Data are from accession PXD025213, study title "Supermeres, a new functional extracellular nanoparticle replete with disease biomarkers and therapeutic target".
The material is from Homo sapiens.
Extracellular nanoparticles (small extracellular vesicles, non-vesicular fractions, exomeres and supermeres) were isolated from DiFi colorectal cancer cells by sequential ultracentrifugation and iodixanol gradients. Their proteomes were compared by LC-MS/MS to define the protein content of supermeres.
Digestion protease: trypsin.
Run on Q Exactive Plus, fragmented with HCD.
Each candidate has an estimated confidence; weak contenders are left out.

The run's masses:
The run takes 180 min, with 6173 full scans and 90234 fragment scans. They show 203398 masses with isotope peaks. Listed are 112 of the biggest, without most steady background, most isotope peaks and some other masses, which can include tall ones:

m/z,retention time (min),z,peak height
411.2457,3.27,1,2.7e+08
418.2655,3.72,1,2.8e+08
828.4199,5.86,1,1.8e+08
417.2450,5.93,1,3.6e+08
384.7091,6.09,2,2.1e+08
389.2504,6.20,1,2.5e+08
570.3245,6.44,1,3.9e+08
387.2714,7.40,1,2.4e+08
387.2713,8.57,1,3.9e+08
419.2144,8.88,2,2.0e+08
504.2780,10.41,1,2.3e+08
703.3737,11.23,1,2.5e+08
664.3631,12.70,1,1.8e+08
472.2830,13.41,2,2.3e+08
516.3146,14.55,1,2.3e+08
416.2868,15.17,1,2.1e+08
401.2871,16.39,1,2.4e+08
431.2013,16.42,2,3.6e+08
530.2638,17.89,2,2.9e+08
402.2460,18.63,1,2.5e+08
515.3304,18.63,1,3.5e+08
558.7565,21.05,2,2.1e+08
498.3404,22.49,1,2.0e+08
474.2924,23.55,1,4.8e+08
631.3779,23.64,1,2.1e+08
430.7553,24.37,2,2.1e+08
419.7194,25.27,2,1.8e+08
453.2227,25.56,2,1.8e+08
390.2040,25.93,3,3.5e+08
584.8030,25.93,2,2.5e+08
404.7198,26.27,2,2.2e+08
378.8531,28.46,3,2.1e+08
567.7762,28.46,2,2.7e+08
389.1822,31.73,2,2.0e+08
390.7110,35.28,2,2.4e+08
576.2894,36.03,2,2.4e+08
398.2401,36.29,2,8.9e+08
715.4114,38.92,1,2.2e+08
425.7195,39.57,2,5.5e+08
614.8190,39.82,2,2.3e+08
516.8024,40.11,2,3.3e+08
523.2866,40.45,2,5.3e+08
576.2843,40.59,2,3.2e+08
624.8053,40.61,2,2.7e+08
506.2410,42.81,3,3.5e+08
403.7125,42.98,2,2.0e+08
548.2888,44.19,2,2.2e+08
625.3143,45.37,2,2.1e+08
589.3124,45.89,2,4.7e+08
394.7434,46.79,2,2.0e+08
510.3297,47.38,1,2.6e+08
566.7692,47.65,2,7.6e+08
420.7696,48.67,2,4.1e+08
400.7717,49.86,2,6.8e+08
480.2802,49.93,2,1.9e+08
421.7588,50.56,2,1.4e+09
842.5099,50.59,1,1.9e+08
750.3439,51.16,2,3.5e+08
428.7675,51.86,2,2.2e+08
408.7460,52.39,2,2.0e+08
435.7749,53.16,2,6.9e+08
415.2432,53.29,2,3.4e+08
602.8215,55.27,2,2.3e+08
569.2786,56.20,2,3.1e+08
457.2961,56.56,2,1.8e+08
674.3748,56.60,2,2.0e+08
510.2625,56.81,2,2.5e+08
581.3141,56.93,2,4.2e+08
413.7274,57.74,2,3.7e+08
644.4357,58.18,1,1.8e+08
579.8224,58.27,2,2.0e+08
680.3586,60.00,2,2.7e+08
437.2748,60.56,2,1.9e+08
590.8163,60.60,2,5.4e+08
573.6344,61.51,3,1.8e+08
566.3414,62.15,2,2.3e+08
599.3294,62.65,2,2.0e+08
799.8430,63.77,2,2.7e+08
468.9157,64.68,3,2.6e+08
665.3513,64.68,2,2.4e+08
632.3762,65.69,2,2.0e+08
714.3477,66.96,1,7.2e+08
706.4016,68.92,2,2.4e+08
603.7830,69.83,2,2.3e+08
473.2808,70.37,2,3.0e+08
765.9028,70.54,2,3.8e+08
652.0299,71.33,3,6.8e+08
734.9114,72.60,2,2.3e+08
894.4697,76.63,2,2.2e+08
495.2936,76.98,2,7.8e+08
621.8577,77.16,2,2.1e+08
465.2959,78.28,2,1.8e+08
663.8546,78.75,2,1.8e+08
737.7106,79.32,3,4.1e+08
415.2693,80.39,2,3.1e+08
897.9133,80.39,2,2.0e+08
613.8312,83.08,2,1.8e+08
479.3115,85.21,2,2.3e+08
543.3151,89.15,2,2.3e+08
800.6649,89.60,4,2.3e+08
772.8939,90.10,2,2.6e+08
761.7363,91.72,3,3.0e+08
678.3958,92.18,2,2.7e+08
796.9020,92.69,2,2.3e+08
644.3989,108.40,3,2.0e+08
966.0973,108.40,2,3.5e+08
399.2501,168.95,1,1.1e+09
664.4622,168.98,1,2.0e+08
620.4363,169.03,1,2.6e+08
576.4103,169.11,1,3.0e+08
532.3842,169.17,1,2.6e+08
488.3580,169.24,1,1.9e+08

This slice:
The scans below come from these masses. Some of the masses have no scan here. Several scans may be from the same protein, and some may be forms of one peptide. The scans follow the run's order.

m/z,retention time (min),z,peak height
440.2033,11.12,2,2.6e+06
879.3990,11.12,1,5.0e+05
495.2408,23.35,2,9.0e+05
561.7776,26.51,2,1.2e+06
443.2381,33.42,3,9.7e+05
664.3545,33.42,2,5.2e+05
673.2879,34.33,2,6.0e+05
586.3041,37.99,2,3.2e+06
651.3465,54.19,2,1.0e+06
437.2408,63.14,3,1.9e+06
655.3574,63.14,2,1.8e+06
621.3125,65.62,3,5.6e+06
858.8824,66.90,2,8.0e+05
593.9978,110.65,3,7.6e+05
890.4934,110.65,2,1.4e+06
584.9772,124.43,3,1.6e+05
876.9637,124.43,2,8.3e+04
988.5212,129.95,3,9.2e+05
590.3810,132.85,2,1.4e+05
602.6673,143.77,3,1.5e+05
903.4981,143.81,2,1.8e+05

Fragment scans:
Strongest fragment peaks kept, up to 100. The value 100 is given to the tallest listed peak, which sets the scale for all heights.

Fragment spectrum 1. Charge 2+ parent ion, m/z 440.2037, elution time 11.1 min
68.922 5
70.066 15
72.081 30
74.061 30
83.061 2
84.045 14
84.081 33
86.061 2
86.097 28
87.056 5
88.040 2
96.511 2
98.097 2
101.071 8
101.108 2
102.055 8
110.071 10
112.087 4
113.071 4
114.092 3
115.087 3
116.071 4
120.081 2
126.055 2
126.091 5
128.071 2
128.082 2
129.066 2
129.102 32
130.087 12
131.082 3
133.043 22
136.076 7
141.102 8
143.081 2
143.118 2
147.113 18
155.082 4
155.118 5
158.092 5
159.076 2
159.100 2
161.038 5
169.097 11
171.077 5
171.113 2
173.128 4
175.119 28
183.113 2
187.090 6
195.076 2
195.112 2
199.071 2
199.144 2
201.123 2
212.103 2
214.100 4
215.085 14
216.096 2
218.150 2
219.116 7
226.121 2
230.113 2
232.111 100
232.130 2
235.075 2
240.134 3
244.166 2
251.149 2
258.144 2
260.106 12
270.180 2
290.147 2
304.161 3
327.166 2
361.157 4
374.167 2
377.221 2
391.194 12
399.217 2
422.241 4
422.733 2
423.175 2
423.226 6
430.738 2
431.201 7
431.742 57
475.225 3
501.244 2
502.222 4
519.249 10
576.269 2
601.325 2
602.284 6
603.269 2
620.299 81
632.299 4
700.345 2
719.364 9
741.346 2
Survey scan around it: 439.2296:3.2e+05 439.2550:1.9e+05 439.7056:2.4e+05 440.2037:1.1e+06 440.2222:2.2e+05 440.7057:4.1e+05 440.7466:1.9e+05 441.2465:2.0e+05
Hits:
1. C[Carbamidomethyl]VTQSER (very strong)
Protein: Receptor-type tyrosine-protein phosphatase kappa (PTPRK, Q15262)
Annotation: 72.081 -> immonium V; 74.061 -> immonium T; 84.045 -> immonium E-H2O; 101.071 -> immonium Q; 102.055 -> immonium E; 112.087 -> immonium R-NH3; 133.043 -> a1; 158.092 -> y1-NH3; 173.128 -> int. VT-CO; 175.119 -> y1; 183.113 -> int. VT-H2O; 201.123 -> int. VT; 212.103 -> int. TQ-H2O; 216.096 -> int. QS; 230.113 -> int. TQ; 232.111 -> a2; 260.106 -> b2; 304.161 -> y2; 361.157 -> b3; 374.167 -> y3-NH3; 391.194 -> y3; 431.201 -> precursor-H2O++; 501.244 -> y4-H2O; 502.222 -> y4-NH3; 519.249 -> y4; 602.284 -> y5-H2O; 603.269 -> y5-NH3; 620.299 -> y5; 719.364 -> y6

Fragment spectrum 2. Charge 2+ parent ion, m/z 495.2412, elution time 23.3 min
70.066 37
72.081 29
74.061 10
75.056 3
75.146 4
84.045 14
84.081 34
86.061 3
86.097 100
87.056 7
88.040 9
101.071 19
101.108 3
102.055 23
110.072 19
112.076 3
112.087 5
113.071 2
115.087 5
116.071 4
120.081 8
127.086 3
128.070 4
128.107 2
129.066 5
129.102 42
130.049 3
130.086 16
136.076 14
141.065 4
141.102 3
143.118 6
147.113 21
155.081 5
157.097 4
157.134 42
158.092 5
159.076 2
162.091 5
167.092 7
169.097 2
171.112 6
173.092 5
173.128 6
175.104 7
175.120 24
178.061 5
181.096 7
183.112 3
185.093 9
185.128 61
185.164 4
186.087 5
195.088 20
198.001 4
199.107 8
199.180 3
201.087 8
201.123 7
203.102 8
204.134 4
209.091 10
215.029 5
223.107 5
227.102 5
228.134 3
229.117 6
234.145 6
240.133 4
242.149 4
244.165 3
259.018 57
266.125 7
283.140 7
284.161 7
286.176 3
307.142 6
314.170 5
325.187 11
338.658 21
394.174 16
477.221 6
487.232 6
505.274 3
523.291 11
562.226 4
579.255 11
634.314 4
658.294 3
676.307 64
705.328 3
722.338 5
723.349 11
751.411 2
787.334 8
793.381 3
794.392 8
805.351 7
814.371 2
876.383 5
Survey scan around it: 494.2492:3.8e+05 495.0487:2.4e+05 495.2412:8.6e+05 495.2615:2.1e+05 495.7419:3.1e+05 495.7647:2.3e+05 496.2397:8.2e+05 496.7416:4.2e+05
Hits:
1. LAEPGQSC[Carbamidomethyl]K (very strong)
Protein: Alpha-1,6-mannosylglycoprotein 6-beta-N-acetylglucosaminyltransferase A (MGAT5, Q09328)
Annotation: 70.066 -> immonium P; 84.045 -> immonium E-H2O; 84.081 -> immonium K-NH3; 86.097 -> immonium L/I; 101.071 -> immonium Q; 101.108 -> immonium K; 102.055 -> immonium E; 129.102 -> y1-H2O; 130.086 -> y1-NH3; 147.113 -> y1; 157.134 -> a2; 185.128 -> b2; 283.140 -> int. PGQ; 286.176 -> a3; 307.142 -> y2; 314.170 -> b3; 338.658 -> y6++; 394.174 -> y3; 562.226 -> y5-NH3; 579.255 -> y5; 658.294 -> y6-H2O; 676.307 -> y6; 787.334 -> y7-H2O; 805.351 -> y7; 876.383 -> y8

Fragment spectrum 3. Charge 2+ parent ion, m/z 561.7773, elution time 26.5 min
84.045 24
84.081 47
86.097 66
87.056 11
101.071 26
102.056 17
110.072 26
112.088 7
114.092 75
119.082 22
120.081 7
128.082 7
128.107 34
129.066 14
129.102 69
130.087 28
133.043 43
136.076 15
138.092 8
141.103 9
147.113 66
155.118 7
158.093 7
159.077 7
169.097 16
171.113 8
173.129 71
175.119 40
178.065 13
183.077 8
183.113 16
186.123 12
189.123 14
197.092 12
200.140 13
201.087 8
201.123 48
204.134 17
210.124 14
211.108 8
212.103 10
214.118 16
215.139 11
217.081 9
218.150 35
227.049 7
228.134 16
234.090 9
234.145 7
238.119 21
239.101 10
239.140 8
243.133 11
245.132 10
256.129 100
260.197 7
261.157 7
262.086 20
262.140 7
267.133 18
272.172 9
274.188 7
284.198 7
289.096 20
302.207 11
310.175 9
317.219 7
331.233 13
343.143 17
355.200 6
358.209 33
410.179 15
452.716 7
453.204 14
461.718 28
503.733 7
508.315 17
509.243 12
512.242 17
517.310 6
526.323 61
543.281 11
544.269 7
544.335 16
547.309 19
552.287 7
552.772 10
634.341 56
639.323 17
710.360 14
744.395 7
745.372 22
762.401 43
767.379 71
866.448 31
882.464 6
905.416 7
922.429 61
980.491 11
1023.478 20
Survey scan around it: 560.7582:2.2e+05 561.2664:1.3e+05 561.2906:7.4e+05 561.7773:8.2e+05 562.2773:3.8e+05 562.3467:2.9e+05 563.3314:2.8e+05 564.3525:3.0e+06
Hits:
1. VTC[Carbamidomethyl]QSSELAK (very strong)
Protein: Alpha-1,6-mannosylglycoprotein 6-beta-N-acetylglucosaminyltransferase A (MGAT5, Q09328)
Annotation: 84.045 -> immonium E-H2O; 84.081 -> immonium K-NH3; 86.097 -> immonium L/I; 101.071 -> immonium Q; 102.056 -> immonium E; 129.102 -> y1-H2O; 130.087 -> y1-NH3; 133.043 -> immonium C(cam); 147.113 -> y1; 173.129 -> a2; 183.113 -> b2-H2O; 200.140 -> y2-H2O; 201.123 -> b2; 218.150 -> y2; 331.233 -> y3; 343.143 -> b3-H2O; 452.716 -> y8-H2O++; 453.204 -> y8-NH3++; 461.718 -> y8++; 503.733 -> y9-NH3++; 512.242 -> y9++; 547.309 -> y5; 552.772 -> precursor-H2O++; 634.341 -> y6; 744.395 -> y7-H2O; 745.372 -> y7-NH3; 762.401 -> y7; 922.429 -> y8; 1023.478 -> y9

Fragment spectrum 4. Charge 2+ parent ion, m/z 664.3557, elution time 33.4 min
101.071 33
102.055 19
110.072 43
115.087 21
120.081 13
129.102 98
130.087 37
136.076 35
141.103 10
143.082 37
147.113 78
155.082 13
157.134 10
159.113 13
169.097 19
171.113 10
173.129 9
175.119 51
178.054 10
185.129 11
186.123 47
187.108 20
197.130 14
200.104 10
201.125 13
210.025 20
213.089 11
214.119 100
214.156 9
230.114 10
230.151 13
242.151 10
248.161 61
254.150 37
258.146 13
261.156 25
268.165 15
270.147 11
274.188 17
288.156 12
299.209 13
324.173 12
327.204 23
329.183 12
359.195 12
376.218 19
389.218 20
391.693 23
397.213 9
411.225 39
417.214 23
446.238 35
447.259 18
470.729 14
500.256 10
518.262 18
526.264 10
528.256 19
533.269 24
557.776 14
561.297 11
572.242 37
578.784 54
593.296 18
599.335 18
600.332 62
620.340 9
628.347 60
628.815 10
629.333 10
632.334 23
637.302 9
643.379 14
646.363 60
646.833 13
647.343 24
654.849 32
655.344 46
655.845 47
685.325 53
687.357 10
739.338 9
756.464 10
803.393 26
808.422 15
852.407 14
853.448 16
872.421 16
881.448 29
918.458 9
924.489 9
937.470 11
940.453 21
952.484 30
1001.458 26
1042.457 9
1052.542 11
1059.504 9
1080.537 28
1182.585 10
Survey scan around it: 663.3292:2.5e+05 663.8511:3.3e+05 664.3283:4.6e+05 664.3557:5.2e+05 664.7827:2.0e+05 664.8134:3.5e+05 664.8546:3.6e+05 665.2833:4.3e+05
Hits:
1. RNGEDIPVAQTK (very strong)
Protein: Receptor-type tyrosine-protein phosphatase kappa (PTPRK, Q15262)
Annotation: 101.071 -> immonium Q; 102.055 -> immonium E; 129.102 -> y1-H2O; 130.087 -> y1-NH3; 147.113 -> y1; 230.151 -> y2-H2O; 248.161 -> y2; 268.165 -> int. PVA; 359.195 -> y3-NH3; 376.218 -> y3; 391.693 -> b7++; 447.259 -> y4; 572.242 -> b5; 643.379 -> y6; 655.344 -> precursor-H2O++; 655.845 -> precursor-NH3++; 685.325 -> b6; 756.464 -> y7; 853.448 -> a8; 881.448 -> b8; 924.489 -> a9; 952.484 -> b9; 1052.542 -> a10; 1080.537 -> b10

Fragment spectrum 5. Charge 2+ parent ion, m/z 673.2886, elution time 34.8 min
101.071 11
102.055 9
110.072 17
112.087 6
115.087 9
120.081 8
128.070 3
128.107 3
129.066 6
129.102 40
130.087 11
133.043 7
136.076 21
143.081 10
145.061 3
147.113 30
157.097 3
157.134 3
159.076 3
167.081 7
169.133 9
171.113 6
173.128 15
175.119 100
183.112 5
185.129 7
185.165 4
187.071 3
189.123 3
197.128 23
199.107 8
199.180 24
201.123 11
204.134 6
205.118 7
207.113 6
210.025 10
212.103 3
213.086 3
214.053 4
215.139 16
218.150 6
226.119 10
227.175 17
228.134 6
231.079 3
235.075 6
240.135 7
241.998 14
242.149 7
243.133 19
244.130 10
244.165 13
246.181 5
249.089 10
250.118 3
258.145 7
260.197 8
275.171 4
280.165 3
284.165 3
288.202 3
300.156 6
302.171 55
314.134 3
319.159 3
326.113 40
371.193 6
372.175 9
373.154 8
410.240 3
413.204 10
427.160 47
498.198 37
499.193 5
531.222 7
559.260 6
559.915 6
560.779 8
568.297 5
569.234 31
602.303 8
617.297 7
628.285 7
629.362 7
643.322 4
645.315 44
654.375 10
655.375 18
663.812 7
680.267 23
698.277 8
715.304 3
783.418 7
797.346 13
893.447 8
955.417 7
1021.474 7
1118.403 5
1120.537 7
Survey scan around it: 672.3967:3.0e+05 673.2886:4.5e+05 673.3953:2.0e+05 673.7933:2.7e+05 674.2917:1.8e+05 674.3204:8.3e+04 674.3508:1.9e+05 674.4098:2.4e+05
Hits:
1. AATM[Oxidation]SAVEAATC[Trioxidation]R (strong)
Protein: Pyrroline-5-carboxylate reductase 3 (PYCR3, Q53H96)
Annotation: 102.055 -> immonium E; 112.087 -> immonium R-NH3; 115.087 -> a2; 143.081 -> b2; 175.119 -> y1; 226.119 -> b3-H2O; 240.135 -> int. SAV-H2O; 244.130 -> b3; 258.145 -> int. SAV; 300.156 -> int. AVE; 326.113 -> y2; 371.193 -> int. AVEA; 373.154 -> b4-H2O; 427.160 -> y3; 498.198 -> y4; 531.222 -> b6-H2O; 569.234 -> y5; 680.267 -> y6-H2O; 698.277 -> y6; 797.346 -> y7; 955.417 -> y9

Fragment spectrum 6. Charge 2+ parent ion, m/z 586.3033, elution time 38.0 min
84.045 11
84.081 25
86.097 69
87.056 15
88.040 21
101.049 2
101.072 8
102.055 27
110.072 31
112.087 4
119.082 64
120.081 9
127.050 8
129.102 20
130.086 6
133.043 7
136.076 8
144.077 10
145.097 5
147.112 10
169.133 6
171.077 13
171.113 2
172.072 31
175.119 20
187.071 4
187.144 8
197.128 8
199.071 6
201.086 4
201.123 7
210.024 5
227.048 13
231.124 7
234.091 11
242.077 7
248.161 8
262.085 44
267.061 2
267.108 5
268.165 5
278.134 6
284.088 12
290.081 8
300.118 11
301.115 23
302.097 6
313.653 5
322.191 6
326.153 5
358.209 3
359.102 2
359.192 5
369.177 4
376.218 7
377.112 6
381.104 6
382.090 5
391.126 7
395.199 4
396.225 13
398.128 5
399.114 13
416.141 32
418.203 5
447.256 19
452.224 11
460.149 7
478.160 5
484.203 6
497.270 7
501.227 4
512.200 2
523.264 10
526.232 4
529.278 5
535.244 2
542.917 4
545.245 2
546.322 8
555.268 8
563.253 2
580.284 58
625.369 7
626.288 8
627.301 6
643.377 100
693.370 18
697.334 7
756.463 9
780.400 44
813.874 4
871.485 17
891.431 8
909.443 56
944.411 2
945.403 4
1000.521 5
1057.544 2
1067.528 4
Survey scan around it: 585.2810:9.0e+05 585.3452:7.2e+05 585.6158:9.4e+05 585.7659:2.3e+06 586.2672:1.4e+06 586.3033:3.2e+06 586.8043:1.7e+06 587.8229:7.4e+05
Relative to scan 4, this peptide measures about 156.10 Da lighter. Shared peaks include scan 4's y1, y2, y3, y4, y6 and y7. Moved by the same mass: that scan's b5 to 416.141 (b4 here).
Hits:
1. NGEDIPVAQTK (very strong)
Protein: Receptor-type tyrosine-protein phosphatase kappa (PTPRK, Q15262)
Annotation: 84.045 -> immonium E-H2O; 84.081 -> immonium K-NH3; 86.097 -> immonium L/I; 87.056 -> a1; 88.040 -> immonium D; 101.072 -> immonium Q; 102.055 -> immonium E; 129.102 -> y1-H2O; 130.086 -> y1-NH3; 144.077 -> a2; 147.112 -> y1; 172.072 -> b2; 248.161 -> y2; 268.165 -> int. PVA; 284.088 -> b3-NH3; 301.115 -> b3; 302.097 -> int. GED; 322.191 -> y6++; 358.209 -> y3-H2O; 359.192 -> y3-NH3; 376.218 -> y3; 396.225 -> int. PVAQ; 398.128 -> b4-H2O; 399.114 -> b4-NH3; 416.141 -> b4; 447.256 -> y4; 497.270 -> int. PVAQT; 512.200 -> b5-NH3; 529.278 -> y10++; 546.322 -> y5; 625.369 -> y6-H2O; 643.377 -> y6; 756.463 -> y7; 871.485 -> y8; 1000.521 -> y9; 1057.544 -> y10
Likely also present: TC[Carbamidomethyl]ESLGAGGYR [z=2] - 175.119 -> y1; 262.085 -> b2; 391.126 -> b3; 452.224 -> y4; 478.160 -> b4; 523.264 -> y5; 580.284 -> y6; 693.370 -> y7; 780.400 -> y8; 909.443 -> y9

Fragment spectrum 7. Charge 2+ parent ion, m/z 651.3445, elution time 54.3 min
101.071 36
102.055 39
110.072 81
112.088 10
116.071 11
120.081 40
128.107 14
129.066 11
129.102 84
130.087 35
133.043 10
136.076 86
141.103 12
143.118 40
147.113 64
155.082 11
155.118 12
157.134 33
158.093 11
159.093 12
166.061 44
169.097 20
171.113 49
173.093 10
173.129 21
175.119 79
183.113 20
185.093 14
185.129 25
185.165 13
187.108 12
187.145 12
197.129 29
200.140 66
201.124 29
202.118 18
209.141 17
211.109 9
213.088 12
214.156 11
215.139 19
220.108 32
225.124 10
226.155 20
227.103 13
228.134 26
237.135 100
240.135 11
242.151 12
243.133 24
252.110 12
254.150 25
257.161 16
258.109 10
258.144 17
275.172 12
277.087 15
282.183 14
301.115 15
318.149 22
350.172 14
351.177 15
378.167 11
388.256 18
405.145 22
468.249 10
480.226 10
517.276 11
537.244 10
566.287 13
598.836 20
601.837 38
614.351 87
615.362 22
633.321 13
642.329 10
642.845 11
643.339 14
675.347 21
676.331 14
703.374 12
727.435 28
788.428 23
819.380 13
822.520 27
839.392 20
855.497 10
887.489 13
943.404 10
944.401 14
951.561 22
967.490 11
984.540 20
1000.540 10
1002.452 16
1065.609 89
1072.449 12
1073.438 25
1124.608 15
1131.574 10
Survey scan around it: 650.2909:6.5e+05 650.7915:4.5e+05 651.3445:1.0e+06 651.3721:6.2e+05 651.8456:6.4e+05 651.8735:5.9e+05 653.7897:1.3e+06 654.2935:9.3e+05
Hits:
1. AVM[Oxidation]EQIPEIQK (very strong)
Protein: Exportin-5 (XPO5, Q9HAV4)
Annotation: 101.071 -> immonium Q; 102.055 -> immonium E; 129.102 -> y1-H2O; 130.087 -> y1-NH3; 143.118 -> a2; 147.113 -> y1; 171.113 -> b2; 254.150 -> b3-CH4SO; 257.161 -> y2-H2O; 258.144 -> y2-NH3; 275.172 -> y2; 318.149 -> b3; 388.256 -> y3; 566.287 -> y9++; 614.351 -> y5; 727.435 -> y6; 855.497 -> y7; 984.540 -> y8; 1131.574 -> y9

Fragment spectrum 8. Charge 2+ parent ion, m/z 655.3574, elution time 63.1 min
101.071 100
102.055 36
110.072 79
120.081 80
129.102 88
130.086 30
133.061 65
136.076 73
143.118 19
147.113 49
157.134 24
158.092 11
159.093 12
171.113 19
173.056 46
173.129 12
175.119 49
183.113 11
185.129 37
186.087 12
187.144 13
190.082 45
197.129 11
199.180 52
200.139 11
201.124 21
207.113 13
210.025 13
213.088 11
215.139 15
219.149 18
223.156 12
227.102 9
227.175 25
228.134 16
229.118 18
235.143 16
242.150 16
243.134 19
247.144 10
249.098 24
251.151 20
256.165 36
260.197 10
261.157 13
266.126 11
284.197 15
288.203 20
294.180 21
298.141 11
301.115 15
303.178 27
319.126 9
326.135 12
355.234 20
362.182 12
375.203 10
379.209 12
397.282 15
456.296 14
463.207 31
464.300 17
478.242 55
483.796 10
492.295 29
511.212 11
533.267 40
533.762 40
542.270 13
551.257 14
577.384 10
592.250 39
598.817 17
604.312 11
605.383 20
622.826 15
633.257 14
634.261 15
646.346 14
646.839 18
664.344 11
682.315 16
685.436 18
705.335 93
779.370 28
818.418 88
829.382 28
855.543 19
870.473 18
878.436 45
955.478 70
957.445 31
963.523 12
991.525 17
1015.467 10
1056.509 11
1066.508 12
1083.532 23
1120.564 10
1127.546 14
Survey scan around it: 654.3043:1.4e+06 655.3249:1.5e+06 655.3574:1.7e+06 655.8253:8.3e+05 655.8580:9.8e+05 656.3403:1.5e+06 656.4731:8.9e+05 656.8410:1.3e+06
Hits:
1. LLQHLLEAC[Carbamidomethyl]GR (very strong)
Protein: Pyrroline-5-carboxylate reductase 3 (PYCR3, Q53H96)
Annotation: 101.071 -> immonium Q; 102.055 -> immonium E; 110.072 -> immonium H; 158.092 -> y1-NH3; 175.119 -> y1; 199.180 -> a2; 227.175 -> b2; 355.234 -> b3; 379.209 -> int. LQH; 463.207 -> y4; 464.300 -> a4; 478.242 -> y8++; 492.295 -> b4; 533.267 -> y9-H2O++; 533.762 -> y9-NH3++; 542.270 -> y9++; 577.384 -> a5; 592.250 -> y5; 598.817 -> y10++; 605.383 -> b5; 646.346 -> precursor-H2O++; 646.839 -> precursor-NH3++; 705.335 -> y6; 818.418 -> y7; 955.478 -> y8; 1066.508 -> y9-NH3; 1083.532 -> y9
Likely also present: IAAVQFTYDQR [z=2] - 185.129 -> b2; 256.165 -> b3; 303.178 -> y2; 682.315 -> y5; 829.382 -> y6; 957.445 -> y7; 1056.509 -> y8; 1127.546 -> y9

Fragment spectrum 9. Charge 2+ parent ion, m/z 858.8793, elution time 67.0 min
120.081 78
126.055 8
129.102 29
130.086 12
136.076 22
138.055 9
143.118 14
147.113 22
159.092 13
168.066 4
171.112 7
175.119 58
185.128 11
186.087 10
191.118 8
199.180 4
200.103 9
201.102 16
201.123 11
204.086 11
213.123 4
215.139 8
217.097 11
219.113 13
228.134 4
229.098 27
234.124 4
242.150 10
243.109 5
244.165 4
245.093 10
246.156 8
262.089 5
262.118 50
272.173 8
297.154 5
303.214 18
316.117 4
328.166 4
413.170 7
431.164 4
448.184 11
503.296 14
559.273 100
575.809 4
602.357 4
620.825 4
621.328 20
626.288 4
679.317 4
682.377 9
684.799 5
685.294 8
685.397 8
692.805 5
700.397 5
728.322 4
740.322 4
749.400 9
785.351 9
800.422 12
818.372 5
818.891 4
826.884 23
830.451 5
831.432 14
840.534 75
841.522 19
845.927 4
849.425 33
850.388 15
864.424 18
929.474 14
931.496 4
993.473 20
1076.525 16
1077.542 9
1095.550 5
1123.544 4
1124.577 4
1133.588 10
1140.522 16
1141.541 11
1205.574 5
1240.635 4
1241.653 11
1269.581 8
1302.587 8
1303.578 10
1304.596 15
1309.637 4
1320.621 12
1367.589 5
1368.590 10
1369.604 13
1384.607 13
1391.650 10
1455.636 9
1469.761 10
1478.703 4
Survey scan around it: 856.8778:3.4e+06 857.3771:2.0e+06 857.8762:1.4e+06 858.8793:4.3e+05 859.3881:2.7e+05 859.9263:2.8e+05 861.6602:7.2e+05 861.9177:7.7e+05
Hits:
1. FNADEFEDM[Oxidation]VAEKR (very strong)
Protein: Large ribosomal subunit protein uL16 (RPL10, P27635)
Annotation: 120.081 -> immonium F; 175.119 -> y1; 234.124 -> a2; 245.093 -> b2-NH3; 262.118 -> b2; 303.214 -> y2; 431.164 -> b4-NH3; 448.184 -> b4; 503.296 -> y4; 602.357 -> y5; 626.288 -> y10-H2O++; 685.397 -> y6-CH4SO; 692.805 -> y11++; 728.322 -> y12++; 749.400 -> y6; 785.351 -> y13++; 800.422 -> y7-CH4SO; 826.884 -> precursor-CH4SO++; 864.424 -> y7; 929.474 -> y8-CH4SO; 993.473 -> y8; 1140.522 -> y9; 1205.574 -> y10-CH4SO; 1269.581 -> y10; 1367.589 -> y11-NH3; 1384.607 -> y11; 1391.650 -> y12-CH4SO; 1455.636 -> y12

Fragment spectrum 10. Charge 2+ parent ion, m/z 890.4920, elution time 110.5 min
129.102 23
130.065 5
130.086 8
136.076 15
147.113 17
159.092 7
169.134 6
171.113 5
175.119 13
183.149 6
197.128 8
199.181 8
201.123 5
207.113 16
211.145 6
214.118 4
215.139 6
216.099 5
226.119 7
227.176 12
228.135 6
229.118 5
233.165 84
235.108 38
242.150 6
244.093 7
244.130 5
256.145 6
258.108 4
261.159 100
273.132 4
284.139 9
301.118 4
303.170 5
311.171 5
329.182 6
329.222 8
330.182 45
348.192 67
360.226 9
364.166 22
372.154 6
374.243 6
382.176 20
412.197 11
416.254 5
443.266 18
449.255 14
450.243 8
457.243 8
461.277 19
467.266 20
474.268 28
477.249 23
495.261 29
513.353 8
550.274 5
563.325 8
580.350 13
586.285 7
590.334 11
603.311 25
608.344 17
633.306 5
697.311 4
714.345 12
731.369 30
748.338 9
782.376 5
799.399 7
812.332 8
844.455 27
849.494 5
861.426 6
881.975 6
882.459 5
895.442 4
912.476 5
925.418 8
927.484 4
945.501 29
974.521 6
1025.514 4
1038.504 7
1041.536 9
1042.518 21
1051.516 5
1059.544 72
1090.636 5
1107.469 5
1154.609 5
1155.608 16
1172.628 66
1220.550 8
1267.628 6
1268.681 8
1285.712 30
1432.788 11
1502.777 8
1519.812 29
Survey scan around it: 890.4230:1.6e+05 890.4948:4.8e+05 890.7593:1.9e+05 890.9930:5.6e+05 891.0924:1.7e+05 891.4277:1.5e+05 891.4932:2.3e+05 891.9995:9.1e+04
Hits:
1. IFSFLLNTLQENVNK (very strong)
Protein: Exportin-5 (XPO5, Q9HAV4)
Annotation: 129.102 -> y1-H2O; 130.086 -> y1-NH3; 147.113 -> y1; 197.128 -> int. TL-H2O; 199.181 -> int. LL-CO; 207.113 -> int. FS-CO; 214.118 -> int. NV; 215.139 -> int. TL; 216.099 -> int. NT; 227.176 -> int. LL; 228.135 -> int. LN; 233.165 -> a2; 235.108 -> int. FS; 242.150 -> int. LQ; 244.093 -> int. EN; 244.130 -> y2-NH3; 258.108 -> int. QE; 261.159 -> b2; 311.171 -> int. LNT-H2O; 329.182 -> int. LNT; 330.182 -> b3-H2O; 348.192 -> b3; 360.226 -> y3; 364.166 -> int. FSF-H2O; 372.154 -> int. QEN; 374.243 -> int. FLL; 382.176 -> int. FSF; 457.243 -> y4-NH3; 461.277 -> int. SFLL; 467.266 -> a4; 474.268 -> y4; 477.249 -> b4-H2O; 495.261 -> b4; 580.350 -> a5; 586.285 -> y5-NH3; 590.334 -> b5-H2O; 603.311 -> y5; 608.344 -> b5; 714.345 -> y6-NH3; 731.369 -> y6; 844.455 -> y7; 881.975 -> precursor-NH3++; 927.484 -> y8-H2O; 945.501 -> y8; 1041.536 -> y9-H2O; 1042.518 -> y9-NH3; 1059.544 -> y9; 1154.609 -> y10-H2O; 1155.608 -> y10-NH3; 1172.628 -> y10; 1268.681 -> y11-NH3; 1285.712 -> y11; 1432.788 -> y12; 1502.777 -> b13-NH3; 1519.812 -> b13

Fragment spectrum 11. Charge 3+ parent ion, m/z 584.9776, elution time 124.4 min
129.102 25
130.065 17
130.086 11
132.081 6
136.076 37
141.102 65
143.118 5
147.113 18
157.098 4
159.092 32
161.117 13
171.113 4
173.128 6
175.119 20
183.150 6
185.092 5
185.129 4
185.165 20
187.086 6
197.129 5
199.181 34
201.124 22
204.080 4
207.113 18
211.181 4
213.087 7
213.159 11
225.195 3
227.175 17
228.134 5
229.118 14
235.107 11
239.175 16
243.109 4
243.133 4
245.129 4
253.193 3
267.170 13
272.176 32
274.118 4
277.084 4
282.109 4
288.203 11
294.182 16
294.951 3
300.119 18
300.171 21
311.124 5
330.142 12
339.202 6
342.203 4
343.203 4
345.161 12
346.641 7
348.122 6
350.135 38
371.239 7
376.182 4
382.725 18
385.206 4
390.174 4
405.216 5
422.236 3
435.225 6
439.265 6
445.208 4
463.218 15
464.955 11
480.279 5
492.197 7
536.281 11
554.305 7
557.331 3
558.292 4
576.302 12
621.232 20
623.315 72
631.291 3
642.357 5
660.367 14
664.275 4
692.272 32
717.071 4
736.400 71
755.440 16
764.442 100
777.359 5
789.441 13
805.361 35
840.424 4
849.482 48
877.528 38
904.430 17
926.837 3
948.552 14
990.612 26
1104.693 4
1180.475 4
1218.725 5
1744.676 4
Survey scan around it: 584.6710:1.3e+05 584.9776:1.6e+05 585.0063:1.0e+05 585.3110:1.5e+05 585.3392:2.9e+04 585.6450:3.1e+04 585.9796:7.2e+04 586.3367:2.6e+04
Hits:
1. C[Carbamidomethyl]ALM[Oxidation]EALVLISNQFK (very strong)
Protein: Exportin-5 (XPO5, Q9HAV4)
Annotation: 129.102 -> y1-H2O; 130.086 -> y1-NH3; 147.113 -> y1; 204.080 -> a2; 294.182 -> y2; 330.142 -> int. SNQ; 345.161 -> b3; 348.122 -> int. M[Oxidation]EA; 390.174 -> int. NQF; 405.216 -> y3-NH3; 422.236 -> y3; 492.197 -> b4; 536.281 -> y4; 621.232 -> b5; 623.315 -> y5; 664.275 -> a6; 692.272 -> b6; 736.400 -> y6; 777.359 -> a7; 805.361 -> b7; 840.424 -> b8-CH4SO; 849.482 -> y7; 904.430 -> b8; 948.552 -> y8

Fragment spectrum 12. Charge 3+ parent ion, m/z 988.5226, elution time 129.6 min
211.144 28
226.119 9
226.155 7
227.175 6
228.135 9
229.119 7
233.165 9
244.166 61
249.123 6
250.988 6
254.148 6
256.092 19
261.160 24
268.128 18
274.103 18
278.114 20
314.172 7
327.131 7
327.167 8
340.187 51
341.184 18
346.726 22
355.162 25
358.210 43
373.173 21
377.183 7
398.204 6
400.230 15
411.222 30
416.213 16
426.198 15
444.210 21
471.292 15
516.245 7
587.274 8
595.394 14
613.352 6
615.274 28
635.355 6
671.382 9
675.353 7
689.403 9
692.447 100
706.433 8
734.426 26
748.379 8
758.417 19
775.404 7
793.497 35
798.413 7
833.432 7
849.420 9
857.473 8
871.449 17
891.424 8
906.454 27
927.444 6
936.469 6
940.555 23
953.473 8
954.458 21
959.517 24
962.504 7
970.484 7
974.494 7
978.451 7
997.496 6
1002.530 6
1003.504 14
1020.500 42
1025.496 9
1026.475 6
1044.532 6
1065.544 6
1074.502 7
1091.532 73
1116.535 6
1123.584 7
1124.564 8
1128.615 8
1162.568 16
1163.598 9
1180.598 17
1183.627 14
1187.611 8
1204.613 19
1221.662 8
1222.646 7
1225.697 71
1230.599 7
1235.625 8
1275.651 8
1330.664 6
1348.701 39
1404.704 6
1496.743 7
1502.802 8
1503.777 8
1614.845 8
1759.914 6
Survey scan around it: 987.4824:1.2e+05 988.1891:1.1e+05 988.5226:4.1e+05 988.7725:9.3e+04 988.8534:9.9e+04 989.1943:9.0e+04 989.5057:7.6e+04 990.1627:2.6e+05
Hits:
1. LFVGLGFPYEGPAPLEAIANGC[Carbamidomethyl]AFLNPK picked at isotope +1 (very strong)
Protein: Alpha-1,6-mannosylglycoprotein 6-beta-N-acetylglucosaminyltransferase A (MGAT5, Q09328)
Annotation: 226.119 -> int. GPA; 226.155 -> y2-H2O; 228.135 -> int. GLG; 233.165 -> a2; 244.166 -> y2; 261.160 -> b2; 314.172 -> int. LEA; 340.187 -> int. PLE; 341.184 -> y3-NH3; 355.162 -> int. EGPA; 358.210 -> y3; 411.222 -> int. APLE; 471.292 -> y4; 615.274 -> int. PYEGPA; 689.403 -> y6; 706.433 -> a7; 734.426 -> b7; 849.420 -> y7; 906.454 -> y8; 1020.500 -> y9; 1074.502 -> y10-NH3; 1091.532 -> y10; 1123.584 -> b10; 1180.598 -> b11; 1187.611 -> y11-NH3; 1204.613 -> y11; 1275.651 -> y12; 1330.664 -> b13-H2O; 1348.701 -> b13; 1404.704 -> y13; 1614.845 -> y15

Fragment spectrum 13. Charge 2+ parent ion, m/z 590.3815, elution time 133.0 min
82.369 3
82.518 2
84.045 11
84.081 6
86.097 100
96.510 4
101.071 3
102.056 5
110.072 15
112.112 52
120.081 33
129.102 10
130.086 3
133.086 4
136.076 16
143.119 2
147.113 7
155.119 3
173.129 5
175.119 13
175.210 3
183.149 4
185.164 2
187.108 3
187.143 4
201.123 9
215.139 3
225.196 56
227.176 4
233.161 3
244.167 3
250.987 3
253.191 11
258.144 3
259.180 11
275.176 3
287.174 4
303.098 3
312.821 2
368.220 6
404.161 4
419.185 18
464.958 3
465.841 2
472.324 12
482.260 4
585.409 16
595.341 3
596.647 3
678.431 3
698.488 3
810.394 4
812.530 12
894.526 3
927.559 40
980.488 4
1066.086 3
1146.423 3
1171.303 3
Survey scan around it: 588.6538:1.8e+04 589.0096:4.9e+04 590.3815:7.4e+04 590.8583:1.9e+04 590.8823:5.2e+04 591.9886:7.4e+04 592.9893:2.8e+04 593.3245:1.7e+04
Hits:
1. [Delta:H(2)C(2)]-LLDNLLALIR (strong)
Protein: Exportin-5 (XPO5, Q9HAV4)
Annotation: 86.097 -> immonium L/I; 112.112 -> a1; 175.119 -> y1; 225.196 -> a2; 227.176 -> int. LL; 253.191 -> b2; 368.220 -> b3; 472.324 -> y4; 482.260 -> b4; 585.409 -> y5; 595.341 -> b5; 698.488 -> y6; 812.530 -> y7; 927.559 -> y8

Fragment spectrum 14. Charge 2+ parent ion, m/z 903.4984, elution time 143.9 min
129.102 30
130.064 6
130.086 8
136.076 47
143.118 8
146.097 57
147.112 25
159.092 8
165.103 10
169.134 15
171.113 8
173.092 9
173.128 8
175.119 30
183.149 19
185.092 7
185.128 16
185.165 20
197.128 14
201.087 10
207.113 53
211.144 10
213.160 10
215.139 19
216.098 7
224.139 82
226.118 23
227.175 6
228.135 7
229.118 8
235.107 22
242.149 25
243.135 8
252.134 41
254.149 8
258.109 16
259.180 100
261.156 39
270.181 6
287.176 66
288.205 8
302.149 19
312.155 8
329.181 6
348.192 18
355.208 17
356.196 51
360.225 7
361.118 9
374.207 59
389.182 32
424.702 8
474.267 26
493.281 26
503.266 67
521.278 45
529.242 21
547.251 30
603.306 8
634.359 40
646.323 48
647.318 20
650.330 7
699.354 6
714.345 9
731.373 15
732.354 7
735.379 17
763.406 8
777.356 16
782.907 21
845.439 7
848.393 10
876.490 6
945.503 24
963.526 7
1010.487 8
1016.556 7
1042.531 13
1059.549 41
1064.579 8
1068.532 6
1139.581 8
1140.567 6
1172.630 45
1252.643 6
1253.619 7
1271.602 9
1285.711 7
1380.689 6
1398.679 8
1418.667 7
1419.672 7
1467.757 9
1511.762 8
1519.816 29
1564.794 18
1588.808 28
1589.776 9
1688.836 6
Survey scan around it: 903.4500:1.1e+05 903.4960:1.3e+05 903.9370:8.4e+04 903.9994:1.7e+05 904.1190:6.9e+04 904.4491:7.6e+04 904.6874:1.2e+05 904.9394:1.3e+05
Compared with scan 10, this peptide measures about 26.01 Da heavier. Shared peaks include that scan's y3, y4, y5, y6, y8, y9, y10 and y11. Moved by the same mass: that scan's b2 to 287.176, b3 to 374.207, b4 to 521.278, b5 to 634.359.
Hits:
1. [Delta:H(2)C(2)]-IFSFLLNTLQENVNK (strong)
Protein: Exportin-5 (XPO5, Q9HAV4)
Annotation: 129.102 -> y1-H2O; 130.086 -> y1-NH3; 147.112 -> y1; 259.180 -> a2; 261.156 -> y2; 287.176 -> b2; 329.181 -> int. LNT; 348.192 -> int. SFL; 356.196 -> b3-H2O; 360.225 -> y3; 374.207 -> b3; 474.267 -> y4; 493.281 -> a4; 503.266 -> b4-H2O; 521.278 -> b4; 603.306 -> y5; 634.359 -> b5; 714.345 -> y6-NH3; 731.373 -> y6; 945.503 -> y8; 1042.531 -> y9-NH3; 1059.549 -> y9; 1172.630 -> y10; 1285.711 -> y11; 1519.816 -> y13

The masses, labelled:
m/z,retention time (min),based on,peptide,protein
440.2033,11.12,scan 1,C[Carbamidomethyl]VTQSER,PTPRK
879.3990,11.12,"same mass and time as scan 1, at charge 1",C[Carbamidomethyl]VTQSER,PTPRK
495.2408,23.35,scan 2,LAEPGQSC[Carbamidomethyl]K,MGAT5
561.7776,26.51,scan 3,VTC[Carbamidomethyl]QSSELAK,MGAT5
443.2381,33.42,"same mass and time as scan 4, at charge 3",RNGEDIPVAQTK,PTPRK
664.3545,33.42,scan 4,RNGEDIPVAQTK,PTPRK
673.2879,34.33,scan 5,AATM[Oxidation]SAVEAATC[Trioxidation]R,PYCR3
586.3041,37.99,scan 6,NGEDIPVAQTK,PTPRK
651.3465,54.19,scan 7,AVM[Oxidation]EQIPEIQK,XPO5
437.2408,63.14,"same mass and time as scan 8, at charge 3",LLQHLLEAC[Carbamidomethyl]GR,PYCR3
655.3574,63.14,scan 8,LLQHLLEAC[Carbamidomethyl]GR,PYCR3
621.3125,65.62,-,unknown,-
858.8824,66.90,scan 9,FNADEFEDM[Oxidation]VAEKR,RPL10
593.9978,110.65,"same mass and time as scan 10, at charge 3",IFSFLLNTLQENVNK,XPO5
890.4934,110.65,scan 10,IFSFLLNTLQENVNK,XPO5
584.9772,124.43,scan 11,C[Carbamidomethyl]ALM[Oxidation]EALVLISNQFK,XPO5
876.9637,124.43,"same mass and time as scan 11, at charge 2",C[Carbamidomethyl]ALM[Oxidation]EALVLISNQFK,XPO5
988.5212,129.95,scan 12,LFVGLGFPYEGPAPLEAIANGC[Carbamidomethyl]AFLNPK picked at isotope +1,MGAT5
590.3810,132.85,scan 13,[Delta:H(2)C(2)]-LLDNLLALIR,XPO5
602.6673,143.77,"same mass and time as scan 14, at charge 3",[Delta:H(2)C(2)]-IFSFLLNTLQENVNK,XPO5
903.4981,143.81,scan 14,[Delta:H(2)C(2)]-IFSFLLNTLQENVNK,XPO5

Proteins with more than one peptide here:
- Scans 1, 4 and 6: 3 peptides of Receptor-type tyrosine-protein phosphatase kappa (PTPRK, Q15262). These scans cover residues 233-244 and 270-276 of its 1439 residues.
- Scans 2, 3 and 12: 3 peptides of Alpha-1,6-mannosylglycoprotein 6-beta-N-acetylglucosaminyltransferase A (MGAT5, Q09328). These scans cover residues 511-538, 642-650 and 679-688 of its 741 residues.
- Scans 5 and 8: 2 peptides of Pyrroline-5-carboxylate reductase 3 (PYCR3, Q53H96). These scans cover residues 151-161 and 255-267 of its 274 residues.
- Scans 7, 10, 11, 13 and 14: 4 peptides of Exportin-5 (XPO5, Q9HAV4). These scans cover residues 189-203, 646-660, 772-781 and 1113-1123 of its 1204 residues.